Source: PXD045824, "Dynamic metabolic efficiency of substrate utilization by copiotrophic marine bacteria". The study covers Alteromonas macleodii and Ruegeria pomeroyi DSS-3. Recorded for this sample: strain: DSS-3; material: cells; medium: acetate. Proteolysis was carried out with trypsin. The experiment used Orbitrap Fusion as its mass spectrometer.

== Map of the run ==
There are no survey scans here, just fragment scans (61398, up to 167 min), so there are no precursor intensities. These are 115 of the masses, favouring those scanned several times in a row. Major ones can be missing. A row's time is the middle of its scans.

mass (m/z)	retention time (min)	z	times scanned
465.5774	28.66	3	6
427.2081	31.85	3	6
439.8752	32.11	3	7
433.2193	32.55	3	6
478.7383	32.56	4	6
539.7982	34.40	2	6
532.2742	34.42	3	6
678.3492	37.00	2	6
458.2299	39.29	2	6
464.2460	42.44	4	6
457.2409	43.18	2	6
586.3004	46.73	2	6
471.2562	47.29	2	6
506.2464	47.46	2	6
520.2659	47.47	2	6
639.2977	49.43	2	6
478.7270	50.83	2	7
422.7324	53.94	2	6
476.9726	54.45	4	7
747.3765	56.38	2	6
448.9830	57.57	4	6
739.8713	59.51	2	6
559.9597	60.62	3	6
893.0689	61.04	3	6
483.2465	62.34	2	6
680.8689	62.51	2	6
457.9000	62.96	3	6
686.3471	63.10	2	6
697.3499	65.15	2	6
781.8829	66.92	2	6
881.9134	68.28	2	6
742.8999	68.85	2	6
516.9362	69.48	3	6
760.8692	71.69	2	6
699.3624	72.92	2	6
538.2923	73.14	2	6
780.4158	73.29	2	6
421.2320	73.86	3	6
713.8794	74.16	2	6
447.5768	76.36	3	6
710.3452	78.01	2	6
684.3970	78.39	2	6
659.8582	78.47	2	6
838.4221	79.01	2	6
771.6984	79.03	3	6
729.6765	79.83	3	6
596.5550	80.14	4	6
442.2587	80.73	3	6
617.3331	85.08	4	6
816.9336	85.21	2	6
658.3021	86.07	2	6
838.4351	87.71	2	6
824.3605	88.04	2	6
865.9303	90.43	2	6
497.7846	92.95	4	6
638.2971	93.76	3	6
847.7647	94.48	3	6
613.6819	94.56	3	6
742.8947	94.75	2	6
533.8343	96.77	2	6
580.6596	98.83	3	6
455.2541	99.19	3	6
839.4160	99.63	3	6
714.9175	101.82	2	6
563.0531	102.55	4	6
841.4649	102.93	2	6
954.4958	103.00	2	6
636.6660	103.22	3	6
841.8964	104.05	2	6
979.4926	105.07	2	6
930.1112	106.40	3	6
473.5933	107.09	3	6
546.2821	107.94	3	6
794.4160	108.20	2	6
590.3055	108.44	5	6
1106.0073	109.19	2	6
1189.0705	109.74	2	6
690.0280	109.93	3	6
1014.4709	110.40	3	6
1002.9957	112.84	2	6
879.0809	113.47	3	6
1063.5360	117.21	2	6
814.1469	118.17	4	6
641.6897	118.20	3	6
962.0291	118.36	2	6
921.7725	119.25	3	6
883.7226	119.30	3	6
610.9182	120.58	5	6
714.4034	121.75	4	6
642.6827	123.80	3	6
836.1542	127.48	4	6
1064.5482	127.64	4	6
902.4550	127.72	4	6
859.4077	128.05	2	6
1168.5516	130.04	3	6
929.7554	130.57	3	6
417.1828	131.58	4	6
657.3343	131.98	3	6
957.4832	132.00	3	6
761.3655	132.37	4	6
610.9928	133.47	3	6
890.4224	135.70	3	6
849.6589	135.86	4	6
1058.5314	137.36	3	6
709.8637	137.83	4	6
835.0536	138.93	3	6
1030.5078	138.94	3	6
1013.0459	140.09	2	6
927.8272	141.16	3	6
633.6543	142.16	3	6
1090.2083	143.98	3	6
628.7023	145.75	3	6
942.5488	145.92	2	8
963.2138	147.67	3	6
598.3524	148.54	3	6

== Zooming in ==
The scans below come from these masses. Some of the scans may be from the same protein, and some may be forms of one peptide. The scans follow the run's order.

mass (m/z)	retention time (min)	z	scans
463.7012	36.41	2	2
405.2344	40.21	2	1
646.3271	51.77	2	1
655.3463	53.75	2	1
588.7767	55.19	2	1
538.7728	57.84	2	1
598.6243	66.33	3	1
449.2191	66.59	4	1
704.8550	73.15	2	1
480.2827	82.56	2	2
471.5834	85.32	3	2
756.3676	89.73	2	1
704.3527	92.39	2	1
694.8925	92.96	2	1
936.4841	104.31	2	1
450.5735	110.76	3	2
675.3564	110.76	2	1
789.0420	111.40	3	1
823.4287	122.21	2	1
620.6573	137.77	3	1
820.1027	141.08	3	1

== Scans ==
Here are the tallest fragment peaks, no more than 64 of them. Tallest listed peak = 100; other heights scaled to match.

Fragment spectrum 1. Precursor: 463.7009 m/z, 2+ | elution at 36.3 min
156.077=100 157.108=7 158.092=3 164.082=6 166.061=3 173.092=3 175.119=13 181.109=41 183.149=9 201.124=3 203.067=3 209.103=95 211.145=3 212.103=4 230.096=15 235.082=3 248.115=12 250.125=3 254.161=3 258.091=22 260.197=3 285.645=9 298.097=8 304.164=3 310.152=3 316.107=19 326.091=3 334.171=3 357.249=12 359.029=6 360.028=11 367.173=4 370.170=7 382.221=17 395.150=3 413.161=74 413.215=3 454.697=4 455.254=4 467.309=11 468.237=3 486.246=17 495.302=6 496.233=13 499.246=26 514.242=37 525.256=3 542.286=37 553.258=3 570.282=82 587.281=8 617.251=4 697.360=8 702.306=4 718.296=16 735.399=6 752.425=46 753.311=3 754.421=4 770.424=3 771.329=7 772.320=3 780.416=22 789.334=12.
Likeliest peptide: HATGFPC[Carbamidomethyl]H
Match probability: 99%
Protein: Cobalt transporter, subunit CbtB (SPO2875, Q5LPH3)
Peak identities: y1 156.077 | internal AT 173.092 | a2 181.109 | b2 209.103 | internal PC[Carbamidomethyl]-28 230.096 | internal PC[Carbamidomethyl] 258.091 | y2-18 298.097 | b3 310.152 | y2 316.107 | b4 367.173 | y3-18 395.150 | y3 413.161 | precursor-18(2+) 454.697 | a5 486.246 | b5-18 496.233 | b5 514.242 | y5 617.251 | y6 718.296 | b7-18 753.311 | b7 771.329 | y7 789.334
Probable co-eluting peptide: RPMNAPLK (2+), giving b2 254.161 | y2 260.197 | y3 357.249 | b4 499.246 | b5 570.282 | y7 770.424 | b7 780.416

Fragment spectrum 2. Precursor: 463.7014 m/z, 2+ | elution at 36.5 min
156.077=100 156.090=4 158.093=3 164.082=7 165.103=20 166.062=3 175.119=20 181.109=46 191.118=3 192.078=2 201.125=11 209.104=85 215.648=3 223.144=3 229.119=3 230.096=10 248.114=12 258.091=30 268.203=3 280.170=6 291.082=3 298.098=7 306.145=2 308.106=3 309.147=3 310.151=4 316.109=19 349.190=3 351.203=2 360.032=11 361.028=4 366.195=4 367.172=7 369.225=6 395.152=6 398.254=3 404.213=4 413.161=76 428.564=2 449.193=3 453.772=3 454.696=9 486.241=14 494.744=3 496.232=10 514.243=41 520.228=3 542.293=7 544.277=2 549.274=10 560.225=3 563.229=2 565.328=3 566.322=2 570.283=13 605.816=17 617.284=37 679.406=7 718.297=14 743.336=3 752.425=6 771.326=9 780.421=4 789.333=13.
Same precursor as scan 1 and at about the same time. Recurring here: that scan's b4, b5, b7, y1, y2, y3, y6 and y7.
Likeliest peptide: HATGFPC[Carbamidomethyl]H
Match probability: 99%
Protein: Cobalt transporter, subunit CbtB (SPO2875, Q5LPH3)
Peak identities: y1 156.077 | a2 181.109 | b2 209.104 | internal PC[Carbamidomethyl]-28 230.096 | internal PC[Carbamidomethyl] 258.091 | y2-18 298.098 | internal TGF 306.145 | b3 310.151 | y2 316.109 | b4 367.172 | y3-18 395.152 | y3 413.161 | precursor-18(2+) 454.696 | b5-18 496.232 | b5 514.243 | y4 560.225 | y6 718.297 | b7 771.326 | y7 789.333

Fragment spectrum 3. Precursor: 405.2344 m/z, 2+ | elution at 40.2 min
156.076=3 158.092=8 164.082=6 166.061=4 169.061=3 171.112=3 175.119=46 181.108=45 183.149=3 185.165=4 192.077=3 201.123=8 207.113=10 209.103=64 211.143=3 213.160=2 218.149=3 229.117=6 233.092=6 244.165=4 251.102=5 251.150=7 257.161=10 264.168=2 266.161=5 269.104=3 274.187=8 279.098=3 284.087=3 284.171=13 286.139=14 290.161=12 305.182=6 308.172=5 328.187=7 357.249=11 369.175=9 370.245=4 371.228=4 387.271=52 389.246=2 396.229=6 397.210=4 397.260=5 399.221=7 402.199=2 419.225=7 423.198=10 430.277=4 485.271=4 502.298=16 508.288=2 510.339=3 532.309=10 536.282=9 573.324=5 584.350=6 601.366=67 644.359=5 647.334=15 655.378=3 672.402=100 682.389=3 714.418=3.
Likeliest peptide: HAVDLVR
Match probability: 99%
Protein: Bifunctional enzyme IspD/IspF (ispDF, Q5LRN5)
Peak identities: y1-17 158.092 | internal AV 171.112 | y1 175.119 | a2 181.108 | internal LV-28 185.165 | internal DL-28 201.123 | b2 209.103 | internal LV 213.160 | internal DL 229.117 | y2-17 257.161 | y2 274.187 | internal AVD 286.139 | b3-18 290.161 | b3 308.172 | internal VDL 328.187 | y3-17 370.245 | y3 387.271 | precursor-18(2+) 396.229 | internal AVDL 399.221 | b4 423.198 | y4-17 485.271 | y4 502.298 | a5 508.288 | b5 536.282 | y5 601.366 | y6-17 655.378 | y6 672.402

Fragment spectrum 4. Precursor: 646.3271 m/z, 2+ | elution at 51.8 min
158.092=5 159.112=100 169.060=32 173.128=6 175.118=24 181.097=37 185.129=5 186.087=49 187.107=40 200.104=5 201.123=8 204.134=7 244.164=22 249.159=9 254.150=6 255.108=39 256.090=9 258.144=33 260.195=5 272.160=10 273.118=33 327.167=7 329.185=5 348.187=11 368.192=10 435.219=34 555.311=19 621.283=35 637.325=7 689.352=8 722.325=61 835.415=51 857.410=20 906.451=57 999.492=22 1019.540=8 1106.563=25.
Likeliest peptide: GQSLALTGESGSGK
Match probability: 99%
Protein: ABC transporter, ATP-binding protein (SPO2181, Q5LRE9)
Peak identities: a2 158.092 | b2-17 169.060 | internal SL-28 173.128 | internal LA 185.129 | b2 186.087 | y2-17 187.107 | internal SL 201.123 | y2 204.134 | internal SLA-18 254.150 | b3-18 255.108 | b3-17 256.090 | internal SLA 272.160 | b3 273.118 | y4 348.187 | b4-18 368.192 | y5 435.219 | y7 621.283 | precursor-18(2+) 637.325 | y8 722.325 | y9 835.415 | y10 906.451 | y11 1019.540 | y12 1106.563

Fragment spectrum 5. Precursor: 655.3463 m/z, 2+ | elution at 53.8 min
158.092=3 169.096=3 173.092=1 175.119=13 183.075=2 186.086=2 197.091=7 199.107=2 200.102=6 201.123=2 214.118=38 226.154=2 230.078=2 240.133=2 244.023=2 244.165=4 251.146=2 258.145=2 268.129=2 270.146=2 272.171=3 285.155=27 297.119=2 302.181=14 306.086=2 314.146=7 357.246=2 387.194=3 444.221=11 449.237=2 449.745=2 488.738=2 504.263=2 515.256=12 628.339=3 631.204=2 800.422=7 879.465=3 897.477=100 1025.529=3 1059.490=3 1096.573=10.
Likeliest peptide: VNAQPTALAGPDR
Match probability: 99%
Protein: PKD domain protein (SPO0571, Q5LVX4)
Peak identities: y1-17 158.092 | internal TA 173.092 | y1 175.119 | internal NA 186.086 | b2-17 197.091 | internal PT 199.107 | internal AQ 200.102 | b2 214.118 | b3-17 268.129 | internal PTA 270.146 | b3 285.155 | internal NAQ 314.146 | y3 387.194 | y4 444.221 | y9(2+) 449.237 | y10-18(2+) 504.263 | y5 515.256 | y6 628.339 | y8 800.422 | y9-18 879.465 | y9 897.477 | y10 1025.529 | y11 1096.573

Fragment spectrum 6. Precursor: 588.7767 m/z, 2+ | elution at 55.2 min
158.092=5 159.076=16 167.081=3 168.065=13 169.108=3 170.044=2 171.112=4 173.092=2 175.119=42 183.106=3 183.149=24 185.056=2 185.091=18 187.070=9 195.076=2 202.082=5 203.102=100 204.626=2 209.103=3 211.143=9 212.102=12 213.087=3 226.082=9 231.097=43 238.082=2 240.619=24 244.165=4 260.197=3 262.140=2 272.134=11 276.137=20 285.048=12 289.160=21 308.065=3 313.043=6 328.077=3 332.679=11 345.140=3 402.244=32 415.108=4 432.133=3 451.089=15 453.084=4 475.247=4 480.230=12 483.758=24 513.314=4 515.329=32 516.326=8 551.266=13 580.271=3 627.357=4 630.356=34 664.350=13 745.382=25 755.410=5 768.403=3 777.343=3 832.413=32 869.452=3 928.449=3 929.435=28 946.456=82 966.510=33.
Likeliest peptide: TENSDDILNR
Match probability: 99%
Protein: DNA binding protein, putative (SPO0141, Q5LWU4)
Peak identities: y1-17 158.092 | y1 175.119 | internal NS 202.082 | a2 203.102 | b2-18 213.087 | b2 231.097 | y2-17 272.134 | y2 289.160 | b3 345.140 | y3 402.244 | internal NSDD 432.133 | y4 515.329 | y5 630.356 | y6 745.382 | y7 832.413 | y8-18 928.449 | y8-17 929.435 | y8 946.456

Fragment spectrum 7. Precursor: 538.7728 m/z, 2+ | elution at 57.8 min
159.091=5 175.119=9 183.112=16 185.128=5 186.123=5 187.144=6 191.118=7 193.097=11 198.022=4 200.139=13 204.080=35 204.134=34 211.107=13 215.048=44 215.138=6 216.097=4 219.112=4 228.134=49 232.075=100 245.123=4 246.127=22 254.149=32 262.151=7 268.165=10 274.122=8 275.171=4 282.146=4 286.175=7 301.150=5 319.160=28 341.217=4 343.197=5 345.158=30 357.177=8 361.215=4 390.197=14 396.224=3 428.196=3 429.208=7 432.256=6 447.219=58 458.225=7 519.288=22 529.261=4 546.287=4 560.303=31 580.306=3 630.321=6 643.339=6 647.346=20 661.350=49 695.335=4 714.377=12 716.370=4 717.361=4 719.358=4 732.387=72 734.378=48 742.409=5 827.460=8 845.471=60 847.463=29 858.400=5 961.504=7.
Likeliest peptide: none found
Seems to contain ions of: LNLSQSAVSR (2+), giving y1 175.119 | b2 228.134 | y2 262.151 | b3 341.217 | y4 432.256 | y5 519.288 | b6 643.339 | y6 647.346 | b7 714.377 | y7 734.378 | y8 847.463 | y9 961.504

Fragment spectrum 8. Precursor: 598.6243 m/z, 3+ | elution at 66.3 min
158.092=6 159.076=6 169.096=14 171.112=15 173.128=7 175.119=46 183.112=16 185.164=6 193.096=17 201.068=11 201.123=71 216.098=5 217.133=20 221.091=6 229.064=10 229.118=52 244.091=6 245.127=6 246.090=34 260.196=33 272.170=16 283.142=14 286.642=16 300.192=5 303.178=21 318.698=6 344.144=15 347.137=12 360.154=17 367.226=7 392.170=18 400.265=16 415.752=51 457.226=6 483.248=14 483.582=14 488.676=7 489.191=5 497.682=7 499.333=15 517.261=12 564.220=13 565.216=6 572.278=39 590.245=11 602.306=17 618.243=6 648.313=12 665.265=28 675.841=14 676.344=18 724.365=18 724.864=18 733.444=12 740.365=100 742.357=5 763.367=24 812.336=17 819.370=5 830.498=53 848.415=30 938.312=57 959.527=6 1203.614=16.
Likeliest peptide: MNTPFDEEPPHVKPR
Match probability: 99%
Protein: DUF502 domain-containing protein (SPO2062, Q5LRR3)
Peak identities: y1-17 158.092 | y1 175.119 | b2-17 229.064 | b2 246.090 | y2 272.170 | y5(2+) 318.698 | b3 347.137 | internal PFD 360.154 | y6(2+) 367.226 | y3 400.265 | y7(2+) 415.752 | y12(3+) 483.248 | y12(3+) 13C 483.582 | y4 499.333 | y10(2+) 602.306 | internal PFDEE 618.243 | y11(2+) 675.841 | y11(2+) 13C 676.344 | y12(2+) 724.365 | y12(2+) 13C 724.864 | y6 733.444 | y7 830.498 | y10 1203.614
Probable co-eluting peptide: GYYFTGDGC[Carbamidomethyl]R (2+), giving b2 221.091 | y3 392.170 | y5 564.220 | y6 665.265 | y7 812.336

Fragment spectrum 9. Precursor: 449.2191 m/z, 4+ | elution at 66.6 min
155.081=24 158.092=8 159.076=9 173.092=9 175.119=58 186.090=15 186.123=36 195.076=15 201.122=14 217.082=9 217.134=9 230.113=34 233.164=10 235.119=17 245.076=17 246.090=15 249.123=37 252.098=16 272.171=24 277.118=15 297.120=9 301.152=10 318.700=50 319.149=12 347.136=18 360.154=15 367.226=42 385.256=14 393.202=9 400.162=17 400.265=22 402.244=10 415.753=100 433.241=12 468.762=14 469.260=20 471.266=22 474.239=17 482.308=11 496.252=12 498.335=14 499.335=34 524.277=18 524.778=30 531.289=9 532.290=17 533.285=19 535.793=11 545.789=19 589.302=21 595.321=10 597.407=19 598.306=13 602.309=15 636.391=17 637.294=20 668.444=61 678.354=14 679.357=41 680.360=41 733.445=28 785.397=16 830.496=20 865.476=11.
Same neutral mass as scan 8, at another charge and at about the same time. The peaks in common include that scan's y3, y4, y5(2+), y6, y6(2+), y7, y7(2+) and y10(2+).
Likeliest peptide: MNTPFDEEPPHVKPR
Match probability: 99%
Protein: DUF502 domain-containing protein (SPO2062, Q5LRR3)
Peak identities: y1-17 158.092 | y1 175.119 | b2 246.090 | y2 272.171 | y5(2+) 318.700 | b3 347.136 | internal PFD 360.154 | y6(2+) 367.226 | y3 400.265 | y7(2+) 415.753 | y8-18(2+) 471.266 | y4-17 482.308 | y4 499.335 | y9-18(2+) 535.793 | y10(2+) 602.309 | y5 636.391 | y6 733.445 | y7 830.496

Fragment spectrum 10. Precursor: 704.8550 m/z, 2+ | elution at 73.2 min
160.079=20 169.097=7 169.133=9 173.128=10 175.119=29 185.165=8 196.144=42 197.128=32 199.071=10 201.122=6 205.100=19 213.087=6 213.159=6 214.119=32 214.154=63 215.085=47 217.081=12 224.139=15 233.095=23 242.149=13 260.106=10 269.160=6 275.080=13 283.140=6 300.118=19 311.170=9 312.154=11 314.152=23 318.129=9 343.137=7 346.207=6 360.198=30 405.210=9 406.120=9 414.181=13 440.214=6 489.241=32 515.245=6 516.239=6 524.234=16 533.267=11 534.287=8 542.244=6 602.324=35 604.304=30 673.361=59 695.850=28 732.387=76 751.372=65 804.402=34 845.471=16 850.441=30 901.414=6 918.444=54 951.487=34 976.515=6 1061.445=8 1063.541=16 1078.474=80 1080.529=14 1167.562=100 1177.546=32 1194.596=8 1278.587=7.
Likeliest peptide: QISETVFAQTER
Match probability: 99%
Protein: DUF502 domain-containing protein (SPO2062, Q5LRR3)
Peak identities: y1 175.119 | a2 214.154 | b2-18 224.139 | b2 242.149 | internal SET-18 300.118 | b3-18 311.170 | b3-17 312.154 | internal SET 318.129 | y3 405.210 | b4-18 440.214 | y4-17 516.239 | y4 533.267 | b5-17 542.244 | y5 604.304 | precursor-18(2+) 695.850 | y6 751.372 | y7 850.441 | y8 951.487 | y9 1080.529 | y10 1167.562
Probable co-eluting peptide: MTVC[Carbamidomethyl]NMAIEGGAR (2+), giving b2 233.095 | y4 360.198 | y5 489.241 | y6 602.324 | y7 673.361 | y8 804.402 | y9 918.444 | y10 1078.474 | y11 1177.546 | y12 1278.587

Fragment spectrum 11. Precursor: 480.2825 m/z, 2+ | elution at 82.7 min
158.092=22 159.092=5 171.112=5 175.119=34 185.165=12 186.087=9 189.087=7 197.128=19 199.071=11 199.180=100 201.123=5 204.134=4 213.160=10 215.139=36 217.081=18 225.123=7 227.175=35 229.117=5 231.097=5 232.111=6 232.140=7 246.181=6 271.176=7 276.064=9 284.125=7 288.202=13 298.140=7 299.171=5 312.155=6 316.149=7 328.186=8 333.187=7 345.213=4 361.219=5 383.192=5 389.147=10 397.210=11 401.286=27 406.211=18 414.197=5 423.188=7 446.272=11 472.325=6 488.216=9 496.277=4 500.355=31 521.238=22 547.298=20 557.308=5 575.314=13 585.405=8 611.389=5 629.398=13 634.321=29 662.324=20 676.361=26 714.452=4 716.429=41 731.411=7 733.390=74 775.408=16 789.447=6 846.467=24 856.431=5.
Likeliest peptide: LGLTELTGR
Match probability: 90%
Other candidates: ELSEVLLR isolated at M+1 [5%]
Protein: ABC transporter, ATP-binding protein (SPO2181, Q5LRE9)
Peak identities for the first candidate: y1-17 158.092 | b2 171.112 | y1 175.119 | y2 232.140 | y3 333.187 | y4 446.272 | b5-18 496.277 | y5-18 557.308 | y5 575.314 | y6 676.361 | y7 789.447 | y8 846.467
Probable co-eluting peptide: LIVLDC[Carbamidomethyl]VK (2+), giving b2 227.175 | y2 246.181 | y3 406.211 | y4 521.238 | y5 634.321 | y6 733.390

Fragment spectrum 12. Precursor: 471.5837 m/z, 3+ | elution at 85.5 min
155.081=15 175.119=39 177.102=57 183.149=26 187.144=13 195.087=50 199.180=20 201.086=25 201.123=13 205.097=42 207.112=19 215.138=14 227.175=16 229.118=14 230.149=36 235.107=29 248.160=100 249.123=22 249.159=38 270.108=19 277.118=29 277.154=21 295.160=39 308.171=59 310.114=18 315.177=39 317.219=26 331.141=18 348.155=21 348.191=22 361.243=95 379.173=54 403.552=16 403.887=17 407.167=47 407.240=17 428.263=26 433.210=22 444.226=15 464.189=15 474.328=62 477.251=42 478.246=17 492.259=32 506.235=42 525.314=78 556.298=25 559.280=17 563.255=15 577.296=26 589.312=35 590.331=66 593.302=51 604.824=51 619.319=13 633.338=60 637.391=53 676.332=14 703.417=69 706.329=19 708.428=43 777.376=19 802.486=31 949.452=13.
Likeliest peptide: FGPGDHVILC[Carbamidomethyl]GIK
Match probability: 99%
Protein: Bifunctional enzyme IspD/IspF (ispDF, Q5LRN5)
Peak identities: a2 177.102 | b2 205.097 | internal PGD 270.108 | internal GDH 310.114 | y3 317.219 | internal LC[Carbamidomethyl]G 331.141 | y11(3+) 403.552 | y11(3+) 13C 403.887 | internal PGDH 407.167 | internal ILC[Carbamidomethyl]G 444.226 | y4 477.251 | internal PGDHV 506.235 | y10(2+) 556.298 | y5 590.331 | y11(2+) 604.824 | internal PGDHVI 619.319 | y12(2+) 633.338 | y6 703.417 | y7 802.486

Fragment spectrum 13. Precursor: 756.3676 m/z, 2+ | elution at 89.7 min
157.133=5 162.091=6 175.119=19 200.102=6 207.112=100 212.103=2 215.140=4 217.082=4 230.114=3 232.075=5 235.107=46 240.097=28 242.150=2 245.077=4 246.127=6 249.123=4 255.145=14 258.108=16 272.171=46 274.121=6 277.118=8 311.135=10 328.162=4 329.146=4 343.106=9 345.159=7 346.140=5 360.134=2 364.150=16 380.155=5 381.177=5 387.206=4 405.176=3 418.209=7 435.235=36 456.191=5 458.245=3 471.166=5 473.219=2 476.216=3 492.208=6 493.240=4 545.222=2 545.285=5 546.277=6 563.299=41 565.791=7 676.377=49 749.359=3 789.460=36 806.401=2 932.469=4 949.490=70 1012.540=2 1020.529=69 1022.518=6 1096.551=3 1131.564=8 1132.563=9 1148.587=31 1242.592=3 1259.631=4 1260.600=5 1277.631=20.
Likeliest peptide: SFEQAC[Carbamidomethyl]LIQYPR
Match probability: 99%
Protein: DUF502 domain-containing protein (SPO2062, Q5LRR3)
Peak identities: y1 175.119 | internal QA 200.102 | a2 207.112 | internal EQ-28 230.114 | internal AC[Carbamidomethyl] 232.075 | b2 235.107 | internal EQ-18 240.097 | internal IQ 242.150 | internal C[Carbamidomethyl]L-28 246.127 | internal FE-28 249.123 | y2-17 255.145 | internal EQ 258.108 | y2 272.171 | internal C[Carbamidomethyl]L 274.121 | internal FE 277.118 | internal EQA-18 311.135 | internal EQA 329.146 | internal AC[Carbamidomethyl]L 345.159 | b3-18 346.140 | internal QAC[Carbamidomethyl] 360.134 | b3 364.150 | internal C[Carbamidomethyl]LI 387.206 | internal FEQ 405.176 | y3-17 418.209 | y3 435.235 | internal AC[Carbamidomethyl]LI 458.245 | internal QAC[Carbamidomethyl]L 473.219 | internal FEQA 476.216 | b4 492.208 | y4-18 545.285 | y5 676.377 | y6 789.460 | y7-17 932.469 | y7 949.490 | y8 1020.529 | y9-17 1131.564 | y9-17 13C 1132.563 | y9 1148.587 | y10-17 1260.600 | y10 1277.631

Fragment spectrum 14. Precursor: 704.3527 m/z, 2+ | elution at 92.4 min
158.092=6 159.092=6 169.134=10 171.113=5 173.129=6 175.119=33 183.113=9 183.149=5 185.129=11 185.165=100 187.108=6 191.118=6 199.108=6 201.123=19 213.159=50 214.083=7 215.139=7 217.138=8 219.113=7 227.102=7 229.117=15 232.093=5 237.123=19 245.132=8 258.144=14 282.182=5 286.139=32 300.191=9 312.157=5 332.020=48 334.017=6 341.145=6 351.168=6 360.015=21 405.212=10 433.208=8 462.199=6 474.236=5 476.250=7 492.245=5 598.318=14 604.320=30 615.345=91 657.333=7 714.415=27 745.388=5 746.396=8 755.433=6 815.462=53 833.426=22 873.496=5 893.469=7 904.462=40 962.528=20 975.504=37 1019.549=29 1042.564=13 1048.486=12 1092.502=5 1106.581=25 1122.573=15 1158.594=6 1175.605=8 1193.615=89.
Likeliest peptide: DGLFAAQTPQGFR
Match probability: 98%
Protein: Bifunctional enzyme IspD/IspF (ispDF, Q5LRN5)
Peak identities: y1-17 158.092 | y1 175.119 | a3 258.144 | b3 286.139 | b4 433.208 | y5 604.320 | y7 833.426 | y8 904.462 | y9 975.504 | y10 1122.573
Probable co-eluting peptide: LVSSGFTVPLTER (2+), giving b2 213.159 | b3 300.191 | y3 405.212 | y5 615.345 | y6 714.415 | y7 815.462 | y8 962.528 | y9 1019.549 | y10 1106.581 | y11 1193.615

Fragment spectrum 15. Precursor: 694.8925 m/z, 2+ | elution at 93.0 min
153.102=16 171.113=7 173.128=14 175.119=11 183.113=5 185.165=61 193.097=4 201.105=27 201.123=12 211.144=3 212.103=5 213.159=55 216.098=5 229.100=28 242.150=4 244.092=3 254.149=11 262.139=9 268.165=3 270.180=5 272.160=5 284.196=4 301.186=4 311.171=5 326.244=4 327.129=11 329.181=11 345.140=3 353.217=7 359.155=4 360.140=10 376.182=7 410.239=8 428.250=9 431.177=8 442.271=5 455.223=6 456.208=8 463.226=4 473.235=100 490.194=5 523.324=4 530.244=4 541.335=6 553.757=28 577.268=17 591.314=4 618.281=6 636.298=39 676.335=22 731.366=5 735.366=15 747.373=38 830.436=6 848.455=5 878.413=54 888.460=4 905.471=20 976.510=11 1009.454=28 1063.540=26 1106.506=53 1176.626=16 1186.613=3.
Likeliest peptide: LVISAGLVYPNDK
Match probability: 99%
Protein: DUF502 domain-containing protein (SPO2062, Q5LRR3)
Peak identities: internal IS-28 173.128 | internal IS-18 183.113 | a2 185.165 | internal IS 201.123 | internal PN 212.103 | b2 213.159 | internal SAG 216.098 | internal AGL 242.150 | internal ISA-18 254.149 | y2 262.139 | internal GLV 270.180 | internal ISA 272.160 | b3 326.244 | internal PND 327.129 | internal ISAG 329.181 | y3-17 359.155 | y3 376.182 | y4-18 455.223 | y4-17 456.208 | y4 473.235 | internal YPND 490.194 | b6-18 523.324 | b6 541.335 | y5-18 618.281 | y5 636.298 | y6 735.366 | y7-18 830.436 | y7 848.455 | y8 905.471 | y9 976.510 | y10 1063.540 | y11 1176.626
Probable co-eluting peptide: LGLPMMAVNNSSR (2+), giving b2 171.113 | y1 175.119 | b3 284.196 | y4 463.226 | y5 577.268 | y6 676.335 | y7 747.373 | y8 878.413 | y9 1009.454 | y10 1106.506

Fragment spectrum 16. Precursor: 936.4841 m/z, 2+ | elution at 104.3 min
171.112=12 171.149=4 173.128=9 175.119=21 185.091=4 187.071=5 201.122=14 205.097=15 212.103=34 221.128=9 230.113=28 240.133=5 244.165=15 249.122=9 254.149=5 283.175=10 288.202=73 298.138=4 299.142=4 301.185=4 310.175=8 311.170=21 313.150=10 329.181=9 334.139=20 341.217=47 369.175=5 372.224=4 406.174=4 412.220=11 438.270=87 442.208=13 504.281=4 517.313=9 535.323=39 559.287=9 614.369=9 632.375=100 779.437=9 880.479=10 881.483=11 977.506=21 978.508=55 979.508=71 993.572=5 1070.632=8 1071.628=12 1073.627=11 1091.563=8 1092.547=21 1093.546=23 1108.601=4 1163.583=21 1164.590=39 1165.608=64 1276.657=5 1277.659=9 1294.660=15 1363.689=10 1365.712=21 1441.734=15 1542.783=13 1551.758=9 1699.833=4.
Likeliest peptide: not identified
Seems to contain ions of: GATVTFEGDITFPPPPPK (2+), giving b3 230.113 | y2 244.165 | b4 329.181 | y3 341.217 | y4 438.270 | y5 535.323 | y6 632.375 | y9 993.572 | y10 1108.601 | y12 1294.660 | y13 1441.734 | y14 1542.783

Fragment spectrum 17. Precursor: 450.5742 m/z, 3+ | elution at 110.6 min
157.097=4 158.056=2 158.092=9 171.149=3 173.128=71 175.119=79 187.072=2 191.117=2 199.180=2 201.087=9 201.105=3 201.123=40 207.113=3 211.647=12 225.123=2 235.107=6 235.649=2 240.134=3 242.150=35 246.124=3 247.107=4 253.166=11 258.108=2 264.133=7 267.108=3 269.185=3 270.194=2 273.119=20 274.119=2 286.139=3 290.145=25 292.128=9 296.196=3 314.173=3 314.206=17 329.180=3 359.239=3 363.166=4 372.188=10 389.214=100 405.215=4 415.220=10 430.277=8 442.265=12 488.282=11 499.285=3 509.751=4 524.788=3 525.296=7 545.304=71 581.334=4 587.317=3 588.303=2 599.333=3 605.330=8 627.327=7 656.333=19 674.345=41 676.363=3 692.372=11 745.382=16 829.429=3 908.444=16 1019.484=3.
Likeliest peptide: SLIQYAEGVVDR
Match probability: 99%
Protein: DUF502 domain-containing protein (SPO2062, Q5LRR3)
Peak identities: internal GV 157.097 | y1-17 158.092 | a2 173.128 | y1 175.119 | internal EG 187.072 | internal AE 201.087 | b2 201.123 | internal YA-28 207.113 | internal YA 235.107 | internal IQ 242.150 | internal AEG 258.108 | internal QY-28 264.133 | y2-17 273.119 | internal EGV 286.139 | y2 290.145 | internal QY 292.128 | b3-18 296.196 | internal VVD 314.173 | b3 314.206 | internal QYA 363.166 | y3-17 372.188 | y3 389.214 | internal IQY 405.215 | b4 442.265 | y4 488.282 | y9-18(2+) 509.751 | y5 545.304 | b5-18 587.317 | b5-17 588.303 | b5 605.330 | y6-18 656.333 | y6 674.345 | b6 676.363 | y7 745.382 | y8 908.444 | y9-17 1019.484
Probable co-eluting peptide: LRPMEVIEHFDGVVR (4+), giving b2 270.194 | y4 430.277 | b5 627.327 | y6 692.372 | y7 829.429

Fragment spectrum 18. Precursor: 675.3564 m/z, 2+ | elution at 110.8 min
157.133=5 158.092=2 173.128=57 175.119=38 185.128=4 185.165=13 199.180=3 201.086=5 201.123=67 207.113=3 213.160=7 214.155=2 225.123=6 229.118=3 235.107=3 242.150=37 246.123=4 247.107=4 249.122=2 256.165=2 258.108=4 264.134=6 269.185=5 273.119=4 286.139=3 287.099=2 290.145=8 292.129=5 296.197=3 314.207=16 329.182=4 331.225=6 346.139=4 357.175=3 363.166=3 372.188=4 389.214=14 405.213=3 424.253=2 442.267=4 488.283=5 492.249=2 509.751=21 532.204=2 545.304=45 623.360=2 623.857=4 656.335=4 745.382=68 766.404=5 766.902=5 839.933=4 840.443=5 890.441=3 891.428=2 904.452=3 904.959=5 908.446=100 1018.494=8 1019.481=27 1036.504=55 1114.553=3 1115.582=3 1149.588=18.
Same neutral mass as scan 17, in a different charge state and at about the same time. Recurring here: scan 17's b4, y1, y2, y3, y4, y5, y7 and y8.
Likeliest peptide: SLIQYAEGVVDR
Match probability: 99%
Protein: DUF502 domain-containing protein (SPO2062, Q5LRR3)
Peak identities: y1-17 158.092 | a2 173.128 | y1 175.119 | internal AE 201.086 | b2 201.123 | internal YA-28 207.113 | internal IQ-28 214.155 | internal YA 235.107 | internal IQ 242.150 | internal GVV 256.165 | internal AEG 258.108 | internal QY-28 264.134 | y2-17 273.119 | internal EGV 286.139 | y2 290.145 | internal QY 292.129 | b3-18 296.197 | b3 314.207 | internal AEGV 357.175 | internal QYA 363.166 | y3-17 372.188 | y3 389.214 | internal IQY 405.213 | b4-18 424.253 | b4 442.267 | y4 488.283 | y9-18(2+) 509.751 | y5 545.304 | y6-18 656.335 | y7 745.382 | y8-18 890.441 | y8-17 891.428 | y8 908.446 | y9-18 1018.494 | y9-17 1019.481 | y9 1036.504 | y10 1149.588

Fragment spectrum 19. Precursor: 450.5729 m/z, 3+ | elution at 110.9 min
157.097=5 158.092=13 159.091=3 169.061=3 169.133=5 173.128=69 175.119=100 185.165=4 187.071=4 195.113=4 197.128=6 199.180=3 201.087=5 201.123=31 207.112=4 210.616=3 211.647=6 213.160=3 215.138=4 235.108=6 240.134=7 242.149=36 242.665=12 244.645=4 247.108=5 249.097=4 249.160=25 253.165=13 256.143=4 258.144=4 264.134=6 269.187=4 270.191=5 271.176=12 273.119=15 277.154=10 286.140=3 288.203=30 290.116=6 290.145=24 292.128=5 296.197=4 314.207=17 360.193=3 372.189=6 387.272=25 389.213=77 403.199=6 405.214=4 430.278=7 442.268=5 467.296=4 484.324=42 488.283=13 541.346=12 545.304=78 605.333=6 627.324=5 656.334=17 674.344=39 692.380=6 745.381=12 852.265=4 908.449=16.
Same neutral mass as scan 18, in a different charge state and at about the same time. Shared peaks include scan 18's b4, y1, y2, y3, y4, y5, y7 and y8.
Likeliest peptide: SLIQYAEGVVDR
Match probability: 99%
Protein: DUF502 domain-containing protein (SPO2062, Q5LRR3)
Peak identities: internal GV 157.097 | y1-17 158.092 | internal EG-18 169.061 | a2 173.128 | y1 175.119 | internal EG 187.071 | y3(2+) 195.113 | internal AE 201.087 | b2 201.123 | internal YA-28 207.112 | internal YA 235.108 | internal IQ 242.149 | y4(2+) 244.645 | internal QY-28 264.134 | y2-17 273.119 | internal EGV 286.140 | y2 290.145 | internal QY 292.128 | b3-18 296.197 | b3 314.207 | y3-17 372.189 | y3 389.213 | internal IQY 405.214 | b4 442.268 | y4 488.283 | y5 545.304 | b5 605.333 | y6-18 656.334 | y6 674.344 | y7 745.381 | y8 908.449

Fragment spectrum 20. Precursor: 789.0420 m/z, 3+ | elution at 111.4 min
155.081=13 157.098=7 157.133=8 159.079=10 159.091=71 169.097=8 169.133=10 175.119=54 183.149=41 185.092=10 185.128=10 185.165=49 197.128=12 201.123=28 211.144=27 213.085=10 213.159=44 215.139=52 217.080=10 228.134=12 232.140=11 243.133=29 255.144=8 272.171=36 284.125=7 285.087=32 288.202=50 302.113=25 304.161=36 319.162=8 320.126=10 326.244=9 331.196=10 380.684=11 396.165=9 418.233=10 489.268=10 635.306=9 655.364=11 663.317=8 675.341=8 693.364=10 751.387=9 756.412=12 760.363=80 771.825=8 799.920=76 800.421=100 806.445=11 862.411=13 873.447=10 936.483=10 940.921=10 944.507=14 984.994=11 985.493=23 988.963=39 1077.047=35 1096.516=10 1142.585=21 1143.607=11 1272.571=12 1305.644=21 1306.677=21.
Likeliest peptide: WDFGDGSPPVYGETVTHVFPR isolated at M+2
Match probability: 90%
Protein: PKD domain protein (SPO0571, Q5LVX4)
Peak identities: immonium W 159.091 | y1 175.119 | y2-17 255.144 | y2 272.171 | b2 302.113 | y5 655.364 | y13(2+) 751.387 | y6 756.412 | y14(2+) 799.920 | y14(2+) 13C 800.421 | y10 1142.585 | y11 1305.644

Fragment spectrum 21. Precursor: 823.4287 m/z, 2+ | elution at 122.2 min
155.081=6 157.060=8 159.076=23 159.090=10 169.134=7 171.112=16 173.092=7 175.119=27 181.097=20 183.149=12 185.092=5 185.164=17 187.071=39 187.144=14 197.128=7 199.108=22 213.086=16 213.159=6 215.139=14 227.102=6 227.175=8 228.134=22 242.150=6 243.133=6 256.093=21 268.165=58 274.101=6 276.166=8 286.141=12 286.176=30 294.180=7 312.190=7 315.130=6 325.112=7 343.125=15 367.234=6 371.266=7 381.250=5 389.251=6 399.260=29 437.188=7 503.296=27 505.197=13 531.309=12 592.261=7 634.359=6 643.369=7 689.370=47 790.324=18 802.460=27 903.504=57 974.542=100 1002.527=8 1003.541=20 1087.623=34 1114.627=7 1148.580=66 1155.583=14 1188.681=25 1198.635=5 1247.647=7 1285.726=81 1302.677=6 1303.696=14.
Likeliest peptide: GESSPTIATLWNLTR
Match probability: 99%
Protein: DNA binding protein, putative (SPO0141, Q5LWU4)
Peak identities: a2 159.076 | immonium W 159.090 | internal PT-28 171.112 | y1 175.119 | internal PT-18 181.097 | internal SP 185.092 | b2 187.071 | internal TI-28 187.144 | internal TI-18 197.128 | internal PT 199.108 | internal TI 215.139 | internal NL 228.134 | b3-18 256.093 | b3 274.101 | y2 276.166 | internal SPT 286.141 | internal PTI-18 294.180 | internal PTI 312.190 | b4-18 343.125 | y3 389.251 | y4 503.296 | y11-18(2+) 634.359 | y11(2+) 643.369 | y5 689.370 | y6 802.460 | y7 903.504 | y8 974.542 | y9 1087.623 | y10 1188.681 | y11 1285.726
Probable co-eluting peptide: ATILVPDEYLGDVLK (2+), giving b2 173.092 | b3 286.176 | b4 399.260 | y10 1148.580 | y11 1247.647

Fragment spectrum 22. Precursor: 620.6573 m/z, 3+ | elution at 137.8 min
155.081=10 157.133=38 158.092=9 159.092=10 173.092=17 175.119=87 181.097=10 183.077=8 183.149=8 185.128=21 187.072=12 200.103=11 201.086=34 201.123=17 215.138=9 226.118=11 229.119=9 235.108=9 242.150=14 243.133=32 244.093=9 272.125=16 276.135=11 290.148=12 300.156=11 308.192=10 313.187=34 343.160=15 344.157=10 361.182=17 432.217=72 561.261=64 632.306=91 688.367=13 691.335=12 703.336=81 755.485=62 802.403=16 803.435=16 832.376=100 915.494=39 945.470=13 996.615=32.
Likeliest peptide: ALQVDFAGLLEAAEAADR
Match probability: 90%
Protein: DNA binding protein, putative (SPO0141, Q5LWU4)
Peak identities: a2 157.133 | y1-17 158.092 | internal EA-28 173.092 | y1 175.119 | y3(2+) 181.097 | internal EA-18 183.077 | b2 185.128 | internal AD 187.072 | internal EA 201.086 | internal LE-28 215.138 | internal LQ 242.150 | internal LE 243.133 | y5-18(2+) 272.125 | internal FAG 276.135 | y2 290.148 | b3 313.187 | internal QVD 343.160 | y3-17 344.157 | y3 361.182 | y4 432.217 | y5 561.261 | y6 632.306 | y7 703.336 | b8 802.403 | y8 832.376 | b9 915.494 | y9 945.470

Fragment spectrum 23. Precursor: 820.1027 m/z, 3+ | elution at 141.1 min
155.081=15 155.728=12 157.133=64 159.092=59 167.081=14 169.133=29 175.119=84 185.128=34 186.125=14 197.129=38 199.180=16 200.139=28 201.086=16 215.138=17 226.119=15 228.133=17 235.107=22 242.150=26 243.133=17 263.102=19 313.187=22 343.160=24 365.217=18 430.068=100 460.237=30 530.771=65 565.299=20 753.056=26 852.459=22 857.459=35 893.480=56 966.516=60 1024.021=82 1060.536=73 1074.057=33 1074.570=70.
Against scan 22, this peptide measures about 598.34 Da heavier. Recurring here: that scan's b2, b3 and y1.
Likeliest peptide: ALQVDFAGLLEAAEAADRIDTLR
Match probability: 90%
Protein: DNA binding protein, putative (SPO0141, Q5LWU4)
Peak identities: a2 157.133 | y1 175.119 | b2 185.128 | y3-18(2+) 186.125 | internal AGL 242.150 | b3 313.187 | internal QVD 343.160 | y16(2+) 857.459 | y18(2+) 966.516 | y19(2+) 1024.021

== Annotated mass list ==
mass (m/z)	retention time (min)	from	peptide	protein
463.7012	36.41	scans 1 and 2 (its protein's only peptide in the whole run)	HATGFPC[Carbamidomethyl]H	Cobalt transporter, subunit CbtB (Q5LPH3) (rests on one peptide)
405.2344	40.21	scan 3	HAVDLVR	ispDF
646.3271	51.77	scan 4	GQSLALTGESGSGK	ABC transporter, ATP-binding protein (Q5LRE9)
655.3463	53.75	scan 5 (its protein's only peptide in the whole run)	VNAQPTALAGPDR	PKD domain protein (Q5LVX4) (rests on one peptide)
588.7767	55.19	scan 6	TENSDDILNR	DNA binding protein, putative (Q5LWU4)
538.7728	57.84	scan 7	not assigned	-
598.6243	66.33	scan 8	MNTPFDEEPPHVKPR	DUF502 domain-containing protein (Q5LRR3)
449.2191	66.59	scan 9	MNTPFDEEPPHVKPR	DUF502 domain-containing protein (Q5LRR3)
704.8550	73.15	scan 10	QISETVFAQTER	DUF502 domain-containing protein (Q5LRR3)
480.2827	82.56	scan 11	LGLTELTGR	ABC transporter, ATP-binding protein (Q5LRE9)
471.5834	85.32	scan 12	FGPGDHVILC[Carbamidomethyl]GIK	ispDF
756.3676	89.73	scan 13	SFEQAC[Carbamidomethyl]LIQYPR	DUF502 domain-containing protein (Q5LRR3)
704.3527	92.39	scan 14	DGLFAAQTPQGFR	ispDF
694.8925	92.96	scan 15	LVISAGLVYPNDK	DUF502 domain-containing protein (Q5LRR3)
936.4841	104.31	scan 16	not assigned	-
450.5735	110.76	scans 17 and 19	SLIQYAEGVVDR	DUF502 domain-containing protein (Q5LRR3)
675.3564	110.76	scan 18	SLIQYAEGVVDR	DUF502 domain-containing protein (Q5LRR3)
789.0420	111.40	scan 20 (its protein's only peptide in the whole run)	WDFGDGSPPVYGETVTHVFPR isolated at M+2	PKD domain protein (Q5LVX4) (rests on one peptide)
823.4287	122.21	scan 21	GESSPTIATLWNLTR	DNA binding protein, putative (Q5LWU4)
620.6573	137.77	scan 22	ALQVDFAGLLEAAEAADR	DNA binding protein, putative (Q5LWU4)
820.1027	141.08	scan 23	ALQVDFAGLLEAAEAADRIDTLR	DNA binding protein, putative (Q5LWU4)

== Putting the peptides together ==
- Scans 3, 12 and 14: 3 peptides of Bifunctional enzyme IspD/IspF (ispDF, Q5LRN5). These scans cover residues 149-161, 232-244 and 299-305 of its 377 residues.
- Scans 4 and 11: 2 peptides of ABC transporter, ATP-binding protein (SPO2181, Q5LRE9). These scans cover residues 75-88 and 170-178 of its 262 residues.
- Scans 5 and 20: 2 peptides of PKD domain protein (SPO0571, Q5LVX4). These scans cover residues 960-980 and 1441-1453 of its 1623 residues.
- Scans 6, 21, 22 and 23: 4 peptides of DNA binding protein, putative (SPO0141, Q5LWU4). These scans cover residues 2-11 and 47-84 of its 189 residues.
- Scans 8, 9, 10, 13, 15, 17, 18 and 19: 5 peptides of DUF502 domain-containing protein (SPO2062, Q5LRR3). These scans cover residues 1-15, 96-107, 120-143 and 207-219 of its 224 residues.